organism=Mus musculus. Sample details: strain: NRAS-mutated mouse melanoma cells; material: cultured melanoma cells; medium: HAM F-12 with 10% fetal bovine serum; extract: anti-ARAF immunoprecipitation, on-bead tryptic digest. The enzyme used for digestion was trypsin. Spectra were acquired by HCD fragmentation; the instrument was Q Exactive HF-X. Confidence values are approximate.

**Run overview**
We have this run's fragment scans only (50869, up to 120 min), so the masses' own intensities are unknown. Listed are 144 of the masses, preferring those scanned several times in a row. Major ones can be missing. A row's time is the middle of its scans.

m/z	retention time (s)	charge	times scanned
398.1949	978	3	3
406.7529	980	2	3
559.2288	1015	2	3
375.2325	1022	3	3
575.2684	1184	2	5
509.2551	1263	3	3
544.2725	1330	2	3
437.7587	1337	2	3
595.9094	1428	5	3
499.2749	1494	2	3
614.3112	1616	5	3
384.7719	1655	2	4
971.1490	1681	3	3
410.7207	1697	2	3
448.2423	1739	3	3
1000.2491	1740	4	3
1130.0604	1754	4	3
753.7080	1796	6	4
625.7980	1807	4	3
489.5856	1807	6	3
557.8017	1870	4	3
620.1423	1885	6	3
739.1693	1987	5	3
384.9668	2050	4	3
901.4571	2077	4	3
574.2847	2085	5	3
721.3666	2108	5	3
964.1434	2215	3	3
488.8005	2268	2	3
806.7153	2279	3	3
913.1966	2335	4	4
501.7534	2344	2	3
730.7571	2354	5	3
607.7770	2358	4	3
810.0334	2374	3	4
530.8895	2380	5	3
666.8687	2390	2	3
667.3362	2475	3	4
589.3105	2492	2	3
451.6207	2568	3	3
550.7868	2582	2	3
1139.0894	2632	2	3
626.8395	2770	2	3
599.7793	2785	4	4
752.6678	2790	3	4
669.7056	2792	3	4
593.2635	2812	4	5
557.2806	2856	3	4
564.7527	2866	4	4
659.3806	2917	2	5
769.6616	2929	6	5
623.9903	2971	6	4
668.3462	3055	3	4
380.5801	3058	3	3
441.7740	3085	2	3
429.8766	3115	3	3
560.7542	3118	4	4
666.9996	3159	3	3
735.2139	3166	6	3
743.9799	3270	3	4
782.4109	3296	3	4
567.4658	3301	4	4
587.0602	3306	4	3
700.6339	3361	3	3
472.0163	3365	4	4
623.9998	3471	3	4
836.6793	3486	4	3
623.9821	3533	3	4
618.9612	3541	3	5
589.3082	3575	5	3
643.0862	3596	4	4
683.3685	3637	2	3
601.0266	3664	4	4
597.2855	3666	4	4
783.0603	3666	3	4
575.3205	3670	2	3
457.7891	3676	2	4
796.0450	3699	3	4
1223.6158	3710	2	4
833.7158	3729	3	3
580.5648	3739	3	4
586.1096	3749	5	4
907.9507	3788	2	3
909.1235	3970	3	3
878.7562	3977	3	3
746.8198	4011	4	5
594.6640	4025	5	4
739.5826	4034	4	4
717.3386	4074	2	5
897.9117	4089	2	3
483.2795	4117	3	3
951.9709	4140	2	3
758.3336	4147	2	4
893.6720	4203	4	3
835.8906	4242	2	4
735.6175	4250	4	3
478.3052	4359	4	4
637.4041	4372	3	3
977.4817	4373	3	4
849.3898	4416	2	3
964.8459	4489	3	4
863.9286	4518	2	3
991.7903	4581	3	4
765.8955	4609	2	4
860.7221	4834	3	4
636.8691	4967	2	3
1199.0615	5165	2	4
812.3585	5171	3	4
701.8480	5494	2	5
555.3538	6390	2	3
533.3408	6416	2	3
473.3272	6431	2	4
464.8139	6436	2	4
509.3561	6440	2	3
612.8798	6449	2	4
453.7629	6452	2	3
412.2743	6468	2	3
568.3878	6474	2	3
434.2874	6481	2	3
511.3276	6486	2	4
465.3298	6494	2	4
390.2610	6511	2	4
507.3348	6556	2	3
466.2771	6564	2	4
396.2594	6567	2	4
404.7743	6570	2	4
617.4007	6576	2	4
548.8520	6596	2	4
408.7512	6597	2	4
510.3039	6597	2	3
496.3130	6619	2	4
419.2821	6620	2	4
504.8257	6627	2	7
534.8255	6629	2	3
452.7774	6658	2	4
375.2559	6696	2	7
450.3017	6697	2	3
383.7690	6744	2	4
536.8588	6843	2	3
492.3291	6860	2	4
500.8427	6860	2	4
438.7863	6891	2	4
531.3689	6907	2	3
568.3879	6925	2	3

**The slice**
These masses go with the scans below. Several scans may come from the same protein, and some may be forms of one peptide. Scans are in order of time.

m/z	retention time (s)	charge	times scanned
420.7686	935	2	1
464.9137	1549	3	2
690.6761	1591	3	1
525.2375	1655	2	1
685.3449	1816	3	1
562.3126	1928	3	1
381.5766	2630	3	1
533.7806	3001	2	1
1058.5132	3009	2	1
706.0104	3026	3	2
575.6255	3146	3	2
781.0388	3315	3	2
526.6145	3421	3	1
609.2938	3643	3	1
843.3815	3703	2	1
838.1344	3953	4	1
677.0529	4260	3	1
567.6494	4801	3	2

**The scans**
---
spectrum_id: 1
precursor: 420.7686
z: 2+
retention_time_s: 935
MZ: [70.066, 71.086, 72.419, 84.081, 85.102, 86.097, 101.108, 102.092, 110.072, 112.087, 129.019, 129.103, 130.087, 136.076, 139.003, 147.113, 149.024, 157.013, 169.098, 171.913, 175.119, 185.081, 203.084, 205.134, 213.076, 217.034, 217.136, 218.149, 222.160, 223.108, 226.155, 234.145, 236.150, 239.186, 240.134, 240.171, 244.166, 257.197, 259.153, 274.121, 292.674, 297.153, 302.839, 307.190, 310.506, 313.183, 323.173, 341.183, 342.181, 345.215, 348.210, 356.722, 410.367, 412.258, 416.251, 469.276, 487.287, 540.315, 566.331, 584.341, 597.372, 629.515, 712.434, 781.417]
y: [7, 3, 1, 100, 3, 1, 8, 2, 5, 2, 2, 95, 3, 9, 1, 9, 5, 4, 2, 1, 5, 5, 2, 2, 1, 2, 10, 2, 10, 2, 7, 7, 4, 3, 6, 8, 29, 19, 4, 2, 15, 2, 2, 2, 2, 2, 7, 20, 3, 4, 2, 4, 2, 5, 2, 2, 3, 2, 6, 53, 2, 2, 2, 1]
ID: KKPAATPK (very strong)
Protein: Histone H1.0 (H1-0, P10922)
Assignments:
70.066 → immonium P
84.081 → immonium K-NH3
101.108 → a1
129.103 → y1-H2O
130.087 → y1-NH3
147.113 → y1
226.155 → y2-H2O
239.186 → b2-H2O
240.134 → int PAA
240.171 → b2-NH3
244.166 → y2
257.197 → b2
292.674 → y6++
341.183 → int PAAT
345.215 → y3
348.210 → y7-NH3++
356.722 → y7++
412.258 → prec-NH3++
416.251 → y4
469.276 → y5-H2O
487.287 → y5
566.331 → y6-H2O
584.341 → y6
597.372 → b6
712.434 → y7

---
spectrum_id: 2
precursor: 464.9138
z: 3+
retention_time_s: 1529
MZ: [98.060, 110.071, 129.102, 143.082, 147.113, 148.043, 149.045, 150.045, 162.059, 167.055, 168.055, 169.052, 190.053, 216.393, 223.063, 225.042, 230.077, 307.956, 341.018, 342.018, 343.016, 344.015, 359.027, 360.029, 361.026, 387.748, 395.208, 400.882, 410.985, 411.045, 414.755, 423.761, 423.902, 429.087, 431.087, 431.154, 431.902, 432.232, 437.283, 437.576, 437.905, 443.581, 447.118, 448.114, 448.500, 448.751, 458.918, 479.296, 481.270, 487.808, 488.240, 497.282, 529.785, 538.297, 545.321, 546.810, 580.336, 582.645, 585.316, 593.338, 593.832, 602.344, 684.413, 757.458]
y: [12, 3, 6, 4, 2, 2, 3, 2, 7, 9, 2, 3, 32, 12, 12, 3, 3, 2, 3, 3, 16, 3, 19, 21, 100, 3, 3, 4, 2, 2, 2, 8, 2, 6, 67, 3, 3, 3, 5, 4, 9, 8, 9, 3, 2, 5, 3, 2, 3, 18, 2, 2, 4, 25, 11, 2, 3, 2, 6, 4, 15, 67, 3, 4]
ID: (ac)-M(ox)NDTVTIRTRK (moderate); alternatively (ac)-M(ox)NDTVTLRTRK (very weak)
Protein: Small ribosomal subunit protein eS24 (Rps24, P62849)
Assignments (top candidate):
129.102 → y1-H2O
147.113 → y1
162.059 → a1
190.053 → b1
387.748 → y6++
437.283 → y7++
443.581 → prec-CH4SO+++
479.296 → y8-NH3++
487.808 → y8++
545.321 → y9++
593.338 → y10-H2O++
593.832 → y10-NH3++
602.344 → y10++
757.458 → y6-NH3

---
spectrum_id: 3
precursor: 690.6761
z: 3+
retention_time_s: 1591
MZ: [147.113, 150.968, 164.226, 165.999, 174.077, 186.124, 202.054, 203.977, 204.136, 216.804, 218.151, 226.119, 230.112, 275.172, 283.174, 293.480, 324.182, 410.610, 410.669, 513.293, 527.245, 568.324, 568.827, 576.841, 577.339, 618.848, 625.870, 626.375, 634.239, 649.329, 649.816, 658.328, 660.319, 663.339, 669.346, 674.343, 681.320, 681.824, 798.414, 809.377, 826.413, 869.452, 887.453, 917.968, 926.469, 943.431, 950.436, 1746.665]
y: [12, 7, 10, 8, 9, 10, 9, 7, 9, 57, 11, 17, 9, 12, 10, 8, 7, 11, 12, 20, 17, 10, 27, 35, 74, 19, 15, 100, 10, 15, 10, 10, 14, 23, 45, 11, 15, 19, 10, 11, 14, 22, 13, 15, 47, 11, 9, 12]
ID: AM(ox)NGESLDGRQIRVDHAGK (strong)
Protein: RNA-binding protein 3 (Rbm3, O89086)
Assignments:
147.113 → y1
186.124 → y2-H2O
204.136 → y2
275.172 → y3
618.848 → y11++
669.346 → prec-CH4SO+++
869.452 → y16++
917.968 → y17-NH3++
926.469 → y17++

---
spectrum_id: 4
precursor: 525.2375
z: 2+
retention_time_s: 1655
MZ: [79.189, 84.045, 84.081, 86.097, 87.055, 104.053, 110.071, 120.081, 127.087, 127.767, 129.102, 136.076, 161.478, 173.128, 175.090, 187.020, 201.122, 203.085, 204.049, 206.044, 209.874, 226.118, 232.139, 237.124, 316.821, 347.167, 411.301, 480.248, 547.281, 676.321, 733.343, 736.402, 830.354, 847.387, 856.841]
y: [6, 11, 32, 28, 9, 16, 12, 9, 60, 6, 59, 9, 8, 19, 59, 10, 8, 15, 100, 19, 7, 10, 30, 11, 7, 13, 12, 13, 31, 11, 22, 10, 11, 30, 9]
ID: AMNGESLDGR (very strong)
Protein: RNA-binding protein 3 (Rbm3, O89086)
Assignments:
84.045 → immonium E-H2O
86.097 → immonium L/I
87.055 → immonium N
104.053 → immonium M
175.090 → a2
203.085 → b2
232.139 → y2
347.167 → y3
547.281 → y5
676.321 → y6
733.343 → y7
830.354 → y8-NH3
847.387 → y8

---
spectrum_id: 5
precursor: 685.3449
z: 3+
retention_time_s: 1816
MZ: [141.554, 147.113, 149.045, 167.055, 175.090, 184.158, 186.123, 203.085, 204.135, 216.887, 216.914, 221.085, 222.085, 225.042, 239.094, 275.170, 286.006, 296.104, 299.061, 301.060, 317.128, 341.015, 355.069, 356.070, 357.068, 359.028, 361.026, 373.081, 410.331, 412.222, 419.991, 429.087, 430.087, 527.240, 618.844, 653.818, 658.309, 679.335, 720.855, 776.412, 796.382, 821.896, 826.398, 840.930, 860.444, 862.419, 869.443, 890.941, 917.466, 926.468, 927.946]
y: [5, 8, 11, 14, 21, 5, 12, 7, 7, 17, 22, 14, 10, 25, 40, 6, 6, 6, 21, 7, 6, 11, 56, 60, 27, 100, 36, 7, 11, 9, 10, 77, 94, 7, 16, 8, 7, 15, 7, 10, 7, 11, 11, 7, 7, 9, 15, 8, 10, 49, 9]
Against scan 3, the neutral mass is about 15.99 Da lighter. Shared peaks include scan 3's y1, y2, y3, y11++, y16++ and y17++.
ID: AMNGESLDGRQIRVDHAGK (very strong)
Protein: RNA-binding protein 3 (Rbm3, O89086)
Assignments:
147.113 → y1
175.090 → a2
186.123 → y2-H2O
203.085 → b2
204.135 → y2
275.170 → y3
317.128 → b3
412.222 → y4
618.844 → y11++
679.335 → prec-H2O+++
776.412 → y14++
821.896 → b15++
840.930 → y15++
860.444 → y16-H2O++
869.443 → y16++
917.466 → y17-H2O++
926.468 → y17++

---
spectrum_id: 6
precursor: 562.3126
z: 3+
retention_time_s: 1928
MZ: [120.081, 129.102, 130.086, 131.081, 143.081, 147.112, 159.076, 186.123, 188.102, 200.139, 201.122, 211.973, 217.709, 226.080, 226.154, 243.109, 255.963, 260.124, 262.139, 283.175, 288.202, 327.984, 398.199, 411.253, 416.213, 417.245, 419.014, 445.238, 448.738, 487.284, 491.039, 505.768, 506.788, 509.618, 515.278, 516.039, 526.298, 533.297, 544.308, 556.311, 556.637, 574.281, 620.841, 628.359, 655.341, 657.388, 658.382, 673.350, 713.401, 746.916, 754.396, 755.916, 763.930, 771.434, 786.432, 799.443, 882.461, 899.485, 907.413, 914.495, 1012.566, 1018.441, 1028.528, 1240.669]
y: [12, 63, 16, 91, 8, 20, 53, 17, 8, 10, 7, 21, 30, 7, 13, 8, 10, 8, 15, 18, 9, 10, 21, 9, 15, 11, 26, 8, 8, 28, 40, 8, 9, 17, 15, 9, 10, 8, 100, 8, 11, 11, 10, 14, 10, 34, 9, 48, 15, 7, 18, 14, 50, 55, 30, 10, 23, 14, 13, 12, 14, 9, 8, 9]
ID: SATGKEVLQNLGPKDK (very strong)
Protein: Dihydropyrimidinase-like 3 (Dpysl3, E9PWE8)
Assignments:
129.102 → y1-H2O
130.086 → y1-NH3
131.081 → a2
147.112 → y1
159.076 → b2
186.123 → int GK
226.154 → int PK
243.109 → int QN
260.124 → b3
262.139 → y2
283.175 → int GPK
398.199 → int GPKD
416.213 → int TGKE
417.245 → a5
445.238 → b5
448.738 → b9-H2O++
487.284 → y4
505.768 → b10-H2O++
506.788 → y9++
509.618 → y14+++
526.298 → y5-H2O
533.297 → y15+++
544.308 → y5
556.311 → prec-H2O+++
556.637 → prec-NH3+++
574.281 → b6
620.841 → y11++
655.341 → b7-H2O
657.388 → y6
673.350 → b7
713.401 → y13++
754.396 → y7-NH3
763.930 → y14++
771.434 → y7
786.432 → b8
799.443 → y15++
882.461 → y8-NH3
899.485 → y8
914.495 → b9
1012.566 → y9
1028.528 → b10
1240.669 → y11

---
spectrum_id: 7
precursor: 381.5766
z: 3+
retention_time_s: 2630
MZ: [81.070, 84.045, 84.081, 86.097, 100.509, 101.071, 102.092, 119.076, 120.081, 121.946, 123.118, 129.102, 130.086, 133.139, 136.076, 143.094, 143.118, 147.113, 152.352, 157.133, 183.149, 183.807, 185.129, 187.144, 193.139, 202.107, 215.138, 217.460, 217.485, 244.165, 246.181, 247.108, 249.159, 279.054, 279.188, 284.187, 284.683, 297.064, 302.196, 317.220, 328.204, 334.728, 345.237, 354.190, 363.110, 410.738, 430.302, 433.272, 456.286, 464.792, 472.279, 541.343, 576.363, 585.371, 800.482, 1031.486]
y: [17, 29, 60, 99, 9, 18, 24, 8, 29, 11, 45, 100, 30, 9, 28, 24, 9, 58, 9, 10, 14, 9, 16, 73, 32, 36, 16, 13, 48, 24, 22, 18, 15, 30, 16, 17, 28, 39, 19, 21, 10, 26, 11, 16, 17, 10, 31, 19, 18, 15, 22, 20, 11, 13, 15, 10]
ID: TLKELQLAVK (very strong)
Protein: BC005685 protein (BC005685, Q99J11)
Assignments:
84.045 → immonium E-H2O
84.081 → immonium K-NH3
86.097 → immonium L/I
101.071 → immonium Q
129.102 → y1-H2O
130.086 → y1-NH3
147.113 → y1
187.144 → a2
215.138 → b2
246.181 → y2
317.220 → y3
430.302 → y4
456.286 → y8-NH3++
464.792 → y8++
472.279 → b4
541.343 → y5-NH3
585.371 → b5
800.482 → y7

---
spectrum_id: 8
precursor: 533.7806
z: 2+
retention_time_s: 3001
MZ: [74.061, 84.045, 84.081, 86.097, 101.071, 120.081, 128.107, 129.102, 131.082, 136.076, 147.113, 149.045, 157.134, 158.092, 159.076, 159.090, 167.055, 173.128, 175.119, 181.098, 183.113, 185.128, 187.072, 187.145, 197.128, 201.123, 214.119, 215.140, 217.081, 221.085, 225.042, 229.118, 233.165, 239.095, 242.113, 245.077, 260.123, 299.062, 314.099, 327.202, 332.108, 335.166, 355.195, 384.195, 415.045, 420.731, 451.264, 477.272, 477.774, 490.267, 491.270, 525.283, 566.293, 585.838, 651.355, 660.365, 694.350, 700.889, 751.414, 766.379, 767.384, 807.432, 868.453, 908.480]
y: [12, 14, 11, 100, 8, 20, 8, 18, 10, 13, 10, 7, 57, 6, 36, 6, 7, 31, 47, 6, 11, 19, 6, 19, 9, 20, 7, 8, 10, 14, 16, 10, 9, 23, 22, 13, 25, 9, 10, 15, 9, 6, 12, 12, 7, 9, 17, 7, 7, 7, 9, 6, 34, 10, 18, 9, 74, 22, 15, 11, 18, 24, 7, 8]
ID: TGTIQDYIR (very strong)
Protein: BC005685 protein (BC005685, Q99J11)
Assignments:
74.061 → a1
84.045 → immonium Q-NH3
86.097 → immonium L/I
101.071 → immonium Q
131.082 → a2
136.076 → immonium Y
158.092 → y1-NH3
159.076 → b2
175.119 → y1
187.145 → int TI-CO
197.128 → int TI-H2O
215.140 → int TI
242.113 → b3-H2O
260.123 → b3
355.195 → b4-H2O
451.264 → y3
566.293 → y4
694.350 → y5
807.432 → y6
908.480 → y7

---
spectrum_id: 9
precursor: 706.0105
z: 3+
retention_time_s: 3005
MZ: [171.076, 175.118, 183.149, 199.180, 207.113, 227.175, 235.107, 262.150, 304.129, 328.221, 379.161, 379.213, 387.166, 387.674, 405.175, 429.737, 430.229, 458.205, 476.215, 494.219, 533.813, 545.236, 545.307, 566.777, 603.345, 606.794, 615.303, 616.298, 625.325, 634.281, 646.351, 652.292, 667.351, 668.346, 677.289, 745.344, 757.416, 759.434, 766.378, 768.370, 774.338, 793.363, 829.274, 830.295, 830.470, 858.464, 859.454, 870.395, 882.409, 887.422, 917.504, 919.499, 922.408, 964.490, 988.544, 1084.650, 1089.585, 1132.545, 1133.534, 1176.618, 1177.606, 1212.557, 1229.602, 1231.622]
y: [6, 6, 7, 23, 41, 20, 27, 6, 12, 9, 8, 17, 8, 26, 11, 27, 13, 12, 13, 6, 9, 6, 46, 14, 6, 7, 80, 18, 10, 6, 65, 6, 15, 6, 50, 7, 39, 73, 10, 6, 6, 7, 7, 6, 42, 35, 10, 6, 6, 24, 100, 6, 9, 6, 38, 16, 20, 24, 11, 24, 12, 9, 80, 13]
ID: FDKDGNPLPPLETNTENSK (strong)
Protein: BC005685 protein (BC005685, Q99J11)
Assignments:
235.107 → a2
379.161 → b7-NH3++
387.674 → b7++
545.236 → b5-H2O
566.777 → y10++
606.794 → y11-NH3++
615.303 → y11++
677.289 → b6
774.338 → b7
793.363 → y7
870.395 → b8-NH3
887.422 → b8
922.408 → y8
1132.545 → y10
1212.557 → y11-NH3
1229.602 → y11

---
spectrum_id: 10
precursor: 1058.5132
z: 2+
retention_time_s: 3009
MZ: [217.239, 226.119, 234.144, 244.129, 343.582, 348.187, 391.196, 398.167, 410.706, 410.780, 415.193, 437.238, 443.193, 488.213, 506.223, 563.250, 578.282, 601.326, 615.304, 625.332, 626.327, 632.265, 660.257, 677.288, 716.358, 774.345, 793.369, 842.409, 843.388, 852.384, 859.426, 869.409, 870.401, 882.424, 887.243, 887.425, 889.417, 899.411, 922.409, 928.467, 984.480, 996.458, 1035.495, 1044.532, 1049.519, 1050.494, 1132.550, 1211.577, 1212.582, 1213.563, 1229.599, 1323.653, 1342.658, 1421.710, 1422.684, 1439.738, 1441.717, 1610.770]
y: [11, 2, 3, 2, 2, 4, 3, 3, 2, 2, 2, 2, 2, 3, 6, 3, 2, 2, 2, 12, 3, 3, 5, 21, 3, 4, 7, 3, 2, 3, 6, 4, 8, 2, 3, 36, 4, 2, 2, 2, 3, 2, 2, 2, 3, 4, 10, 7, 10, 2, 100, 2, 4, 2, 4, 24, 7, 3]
The same neutral mass as scan 9, in a different charge state and at about the same time. Shared peaks include that scan's b6, b7, b8, y7, y8, y10, y11 and y11++.
ID: FDKDGNPLPPLETNTENSK (very strong)
Protein: BC005685 protein (BC005685, Q99J11)
Assignments:
234.144 → y2
244.129 → int DK
348.187 → y3
391.196 → b3
415.193 → int KDGN
437.238 → int PPLE
488.213 → b4-H2O
506.223 → b4
563.250 → b5
578.282 → y5
615.304 → y11++
660.257 → b6-NH3
677.288 → b6
774.345 → b7
793.369 → y7
859.426 → a8
869.409 → b8-H2O
870.401 → b8-NH3
887.425 → b8
922.409 → y8
984.480 → b9
1035.495 → y9
1049.519 → prec-H2O++
1132.550 → y10
1211.577 → y11-H2O
1212.582 → y11-NH3
1229.599 → y11
1323.653 → b12
1421.710 → y13-H2O
1439.738 → y13

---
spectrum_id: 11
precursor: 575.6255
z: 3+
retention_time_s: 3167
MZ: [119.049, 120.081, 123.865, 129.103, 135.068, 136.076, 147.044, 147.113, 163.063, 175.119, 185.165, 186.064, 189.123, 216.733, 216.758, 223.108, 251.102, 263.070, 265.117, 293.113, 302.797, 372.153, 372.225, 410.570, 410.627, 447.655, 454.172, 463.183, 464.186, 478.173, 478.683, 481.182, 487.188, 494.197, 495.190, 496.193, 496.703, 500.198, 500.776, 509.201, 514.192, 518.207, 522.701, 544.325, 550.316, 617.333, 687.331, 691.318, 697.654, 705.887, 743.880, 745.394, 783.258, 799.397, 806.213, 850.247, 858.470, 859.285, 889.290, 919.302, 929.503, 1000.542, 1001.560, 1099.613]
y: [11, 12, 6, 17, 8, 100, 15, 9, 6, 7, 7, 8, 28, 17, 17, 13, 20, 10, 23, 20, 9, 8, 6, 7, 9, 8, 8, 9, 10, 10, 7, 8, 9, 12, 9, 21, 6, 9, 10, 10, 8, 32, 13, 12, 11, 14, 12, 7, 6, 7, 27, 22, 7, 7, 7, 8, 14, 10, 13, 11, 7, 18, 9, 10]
ID: YSDM(ox)IVAAIQAEKNR (very strong)
Protein: Histone H1.0 (H1-0, P10922)
Assignments:
136.076 → immonium Y
175.119 → y1
223.108 → a2
251.102 → b2
463.183 → int SDM(ox)I
500.776 → y9++
550.316 → y10++
617.333 → y5
745.394 → y6
858.470 → y7
929.503 → y8
1000.542 → y9
1099.613 → y10

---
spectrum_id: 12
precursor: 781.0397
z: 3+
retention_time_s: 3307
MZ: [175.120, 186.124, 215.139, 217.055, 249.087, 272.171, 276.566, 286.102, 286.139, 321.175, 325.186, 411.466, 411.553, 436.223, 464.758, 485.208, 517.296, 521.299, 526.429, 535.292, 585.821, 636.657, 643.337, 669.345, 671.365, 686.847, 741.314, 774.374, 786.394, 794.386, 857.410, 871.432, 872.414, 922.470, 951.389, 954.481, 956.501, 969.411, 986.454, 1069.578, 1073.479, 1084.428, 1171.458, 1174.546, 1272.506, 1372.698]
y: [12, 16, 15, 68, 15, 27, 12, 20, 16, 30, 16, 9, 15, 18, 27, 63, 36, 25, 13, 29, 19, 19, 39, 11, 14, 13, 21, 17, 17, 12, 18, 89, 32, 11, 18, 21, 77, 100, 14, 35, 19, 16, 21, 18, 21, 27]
ID: no confident match

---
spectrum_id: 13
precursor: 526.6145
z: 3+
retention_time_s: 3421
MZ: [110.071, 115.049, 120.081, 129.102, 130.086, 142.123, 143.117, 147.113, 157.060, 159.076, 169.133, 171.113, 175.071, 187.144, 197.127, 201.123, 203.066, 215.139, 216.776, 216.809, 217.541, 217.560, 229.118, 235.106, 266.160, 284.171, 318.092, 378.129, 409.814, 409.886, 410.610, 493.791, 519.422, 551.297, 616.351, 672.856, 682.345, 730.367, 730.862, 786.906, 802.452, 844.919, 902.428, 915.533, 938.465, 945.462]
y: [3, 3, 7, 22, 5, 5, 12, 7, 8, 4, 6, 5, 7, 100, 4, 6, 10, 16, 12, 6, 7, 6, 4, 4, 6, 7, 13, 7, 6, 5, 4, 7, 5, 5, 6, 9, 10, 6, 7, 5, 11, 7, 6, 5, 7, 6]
ID: TLDFDALSVGQRGAK (very strong)
Protein: Dihydropyrimidinase-like 3 (Dpysl3, E9PWE8)
Assignments:
120.081 → immonium F
129.102 → y1-H2O
130.086 → y1-NH3
147.113 → y1
187.144 → a2
197.127 → b2-H2O
201.123 → y2-NH3
215.139 → b2
229.118 → int LD
378.129 → int DFD
493.791 → y10++
551.297 → y11++
616.351 → y6
682.345 → y13++
802.452 → y8
915.533 → y9

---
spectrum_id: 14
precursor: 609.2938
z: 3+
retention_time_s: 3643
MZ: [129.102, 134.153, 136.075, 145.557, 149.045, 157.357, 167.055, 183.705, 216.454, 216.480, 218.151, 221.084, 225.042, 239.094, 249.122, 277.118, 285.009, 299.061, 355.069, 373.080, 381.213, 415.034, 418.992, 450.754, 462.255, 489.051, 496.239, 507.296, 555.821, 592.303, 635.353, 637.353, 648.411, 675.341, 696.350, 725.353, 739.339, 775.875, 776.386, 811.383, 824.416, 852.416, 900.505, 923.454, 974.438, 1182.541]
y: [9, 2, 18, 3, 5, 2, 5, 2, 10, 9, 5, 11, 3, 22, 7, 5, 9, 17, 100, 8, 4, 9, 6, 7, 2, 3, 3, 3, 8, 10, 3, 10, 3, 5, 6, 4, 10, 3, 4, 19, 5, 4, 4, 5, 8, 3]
ID: KTTGFGM(ox)IYDSLDYAK (very strong)
Protein: Small ribosomal subunit protein eS24 (Rps24, P62849)
Assignments:
129.102 → y1-H2O
136.075 → immonium Y
218.151 → y2
381.213 → y3
496.239 → y4
592.303 → b6
675.341 → b7-CH4SO
696.350 → y6
739.339 → b7
811.383 → y7
852.416 → b8
974.438 → y8

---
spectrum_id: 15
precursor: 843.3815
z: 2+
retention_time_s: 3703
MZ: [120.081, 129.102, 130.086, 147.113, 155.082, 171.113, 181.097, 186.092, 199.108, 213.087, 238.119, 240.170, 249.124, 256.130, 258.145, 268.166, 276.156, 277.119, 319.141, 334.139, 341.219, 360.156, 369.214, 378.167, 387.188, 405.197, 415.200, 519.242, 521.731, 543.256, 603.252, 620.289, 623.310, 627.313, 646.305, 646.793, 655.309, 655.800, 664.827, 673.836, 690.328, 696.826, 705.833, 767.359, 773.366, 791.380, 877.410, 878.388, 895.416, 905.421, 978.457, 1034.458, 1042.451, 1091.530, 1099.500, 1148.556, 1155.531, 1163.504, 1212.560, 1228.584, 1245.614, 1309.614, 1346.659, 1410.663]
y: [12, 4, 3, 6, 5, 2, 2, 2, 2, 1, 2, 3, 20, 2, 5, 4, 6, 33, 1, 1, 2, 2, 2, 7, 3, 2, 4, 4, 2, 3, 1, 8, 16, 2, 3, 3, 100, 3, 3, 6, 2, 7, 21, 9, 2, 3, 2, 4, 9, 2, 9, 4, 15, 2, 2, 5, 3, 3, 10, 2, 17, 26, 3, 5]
ID: unknown
A peptide near this m/z would explain some peaks: FETPGIM(ox)QFTNEEK [z=2] - y1 147.113, y2 276.156, b2 277.119, b3 378.167, y3 405.197, y4 519.242, y5 620.289, y6 767.359, y7 895.416, y8 1042.451, y9 1155.531, y10 1212.560, y11 1309.614, y12 1410.663

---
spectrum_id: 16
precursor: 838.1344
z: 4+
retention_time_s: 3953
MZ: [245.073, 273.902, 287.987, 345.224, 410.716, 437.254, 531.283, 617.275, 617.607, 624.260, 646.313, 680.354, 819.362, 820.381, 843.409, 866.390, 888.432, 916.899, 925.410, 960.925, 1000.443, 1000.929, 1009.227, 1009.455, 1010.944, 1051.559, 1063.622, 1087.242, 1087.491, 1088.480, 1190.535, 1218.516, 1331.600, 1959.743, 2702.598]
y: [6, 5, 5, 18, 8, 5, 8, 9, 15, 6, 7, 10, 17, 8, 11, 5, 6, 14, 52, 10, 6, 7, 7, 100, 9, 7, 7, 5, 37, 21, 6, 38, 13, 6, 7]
ID: no reliable match

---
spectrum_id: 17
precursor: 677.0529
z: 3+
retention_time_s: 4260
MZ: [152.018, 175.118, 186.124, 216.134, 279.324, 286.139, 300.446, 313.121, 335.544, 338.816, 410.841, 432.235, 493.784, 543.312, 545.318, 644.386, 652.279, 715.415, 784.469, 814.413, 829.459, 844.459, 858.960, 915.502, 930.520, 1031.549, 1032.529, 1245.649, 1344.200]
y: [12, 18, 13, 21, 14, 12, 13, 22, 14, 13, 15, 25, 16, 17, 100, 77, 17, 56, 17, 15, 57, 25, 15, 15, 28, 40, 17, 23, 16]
ID: LSKDVLKDVTTNAVLAWR (very strong)
Protein: BC005685 protein (BC005685, Q99J11)
Assignments:
175.118 → y1
216.134 → int SK
432.235 → y3
543.312 → b5
545.318 → y4
644.386 → y5
715.415 → y6
829.459 → y7
930.520 → y8
1031.549 → y9
1245.649 → y11

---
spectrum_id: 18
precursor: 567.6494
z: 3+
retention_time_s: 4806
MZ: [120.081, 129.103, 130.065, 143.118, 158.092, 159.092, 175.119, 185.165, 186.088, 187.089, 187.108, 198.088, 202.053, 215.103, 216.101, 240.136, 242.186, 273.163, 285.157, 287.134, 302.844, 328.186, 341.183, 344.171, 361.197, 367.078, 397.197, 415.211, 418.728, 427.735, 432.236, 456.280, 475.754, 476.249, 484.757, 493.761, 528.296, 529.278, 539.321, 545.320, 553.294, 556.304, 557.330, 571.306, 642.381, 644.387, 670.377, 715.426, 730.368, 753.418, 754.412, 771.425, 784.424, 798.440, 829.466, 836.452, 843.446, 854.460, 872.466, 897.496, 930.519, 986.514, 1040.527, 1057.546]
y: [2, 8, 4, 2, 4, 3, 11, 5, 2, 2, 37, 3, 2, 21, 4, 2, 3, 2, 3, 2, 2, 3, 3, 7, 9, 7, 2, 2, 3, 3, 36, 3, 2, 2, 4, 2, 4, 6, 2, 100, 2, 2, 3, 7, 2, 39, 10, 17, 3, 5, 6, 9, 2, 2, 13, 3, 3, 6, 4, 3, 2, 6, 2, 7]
Relative to scan 17, the neutral mass is about 328.21 Da lighter. The peaks in common include scan 17's y1, y3, y4, y5, y6, y7 and y8. Shifted by that mass: that scan's b5 to 215.103 (b2 here).
ID: DVLKDVTTNAVLAWR (very strong)
Protein: BC005685 protein (BC005685, Q99J11)
Assignments:
158.092 → y1-NH3
159.092 → immonium W
175.119 → y1
186.088 → int NA
187.108 → a2
215.103 → b2
242.186 → int LK
273.163 → y4++
285.157 → int NAV
287.134 → int TNA
328.186 → b3
344.171 → y2-NH3
361.197 → y2
415.211 → y3-NH3
427.735 → b8-H2O++
432.236 → y3
456.280 → b4
484.757 → b9-H2O++
493.761 → b9++
528.296 → y4-NH3
529.278 → b10++
545.320 → y4
553.294 → b5-H2O
571.306 → b5
642.381 → a6
644.387 → y5
670.377 → b6
715.426 → y6
753.418 → b7-H2O
771.425 → b7
829.466 → y7
854.460 → b8-H2O
872.466 → b8
930.519 → y8
986.514 → b9
1040.527 → b10-NH3
1057.546 → b10

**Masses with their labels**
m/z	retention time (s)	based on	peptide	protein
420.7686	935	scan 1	KKPAATPK	H1-0
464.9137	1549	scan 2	(ac)-M(ox)NDTVTIRTRK (I or L uncertain)	Rps24
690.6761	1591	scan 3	AM(ox)NGESLDGRQIRVDHAGK	Rbm3
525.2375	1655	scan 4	AMNGESLDGR	Rbm3
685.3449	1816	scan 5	AMNGESLDGRQIRVDHAGK	Rbm3
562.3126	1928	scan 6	SATGKEVLQNLGPKDK	Dpysl3
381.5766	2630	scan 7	TLKELQLAVK	BC005685 protein (Q99J11)
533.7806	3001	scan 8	TGTIQDYIR	BC005685 protein (Q99J11)
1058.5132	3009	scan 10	FDKDGNPLPPLETNTENSK	BC005685 protein (Q99J11)
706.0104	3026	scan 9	FDKDGNPLPPLETNTENSK	BC005685 protein (Q99J11)
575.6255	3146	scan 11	YSDM(ox)IVAAIQAEKNR	H1-0
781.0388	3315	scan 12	unassigned	-
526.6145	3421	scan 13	TLDFDALSVGQRGAK	Dpysl3
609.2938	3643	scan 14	KTTGFGM(ox)IYDSLDYAK	Rps24
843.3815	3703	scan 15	unassigned	-
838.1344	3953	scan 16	unassigned	-
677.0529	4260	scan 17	LSKDVLKDVTTNAVLAWR	BC005685 protein (Q99J11)
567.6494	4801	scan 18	DVLKDVTTNAVLAWR	BC005685 protein (Q99J11)

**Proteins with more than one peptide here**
- Scans 1 and 11: 2 peptides of Histone H1.0 (H1-0, P10922). These scans cover residues 28-42 and 148-155 of its 194 residues.
- Scans 2 and 14: 2 peptides of Small ribosomal subunit protein eS24 (Rps24, P62849). These scans cover residues 1-11 and 68-83 of its 133 residues.
- Scans 3, 4 and 5: 2 peptides of RNA-binding protein 3 (Rbm3, O89086). These scans cover residues 66-84 of its 153 residues.
- Scans 6 and 13: 2 peptides of Dihydropyrimidinase-like 3 (Dpysl3, E9PWE8). These scans cover residues 49-63 and 111-126 of its 683 residues.
- Scans 7, 8, 9, 10, 17 and 18: 5 peptides of BC005685 protein (BC005685, Q99J11). These scans cover residues 105-114, 199-216, 286-294 and 384-402 of its 404 residues.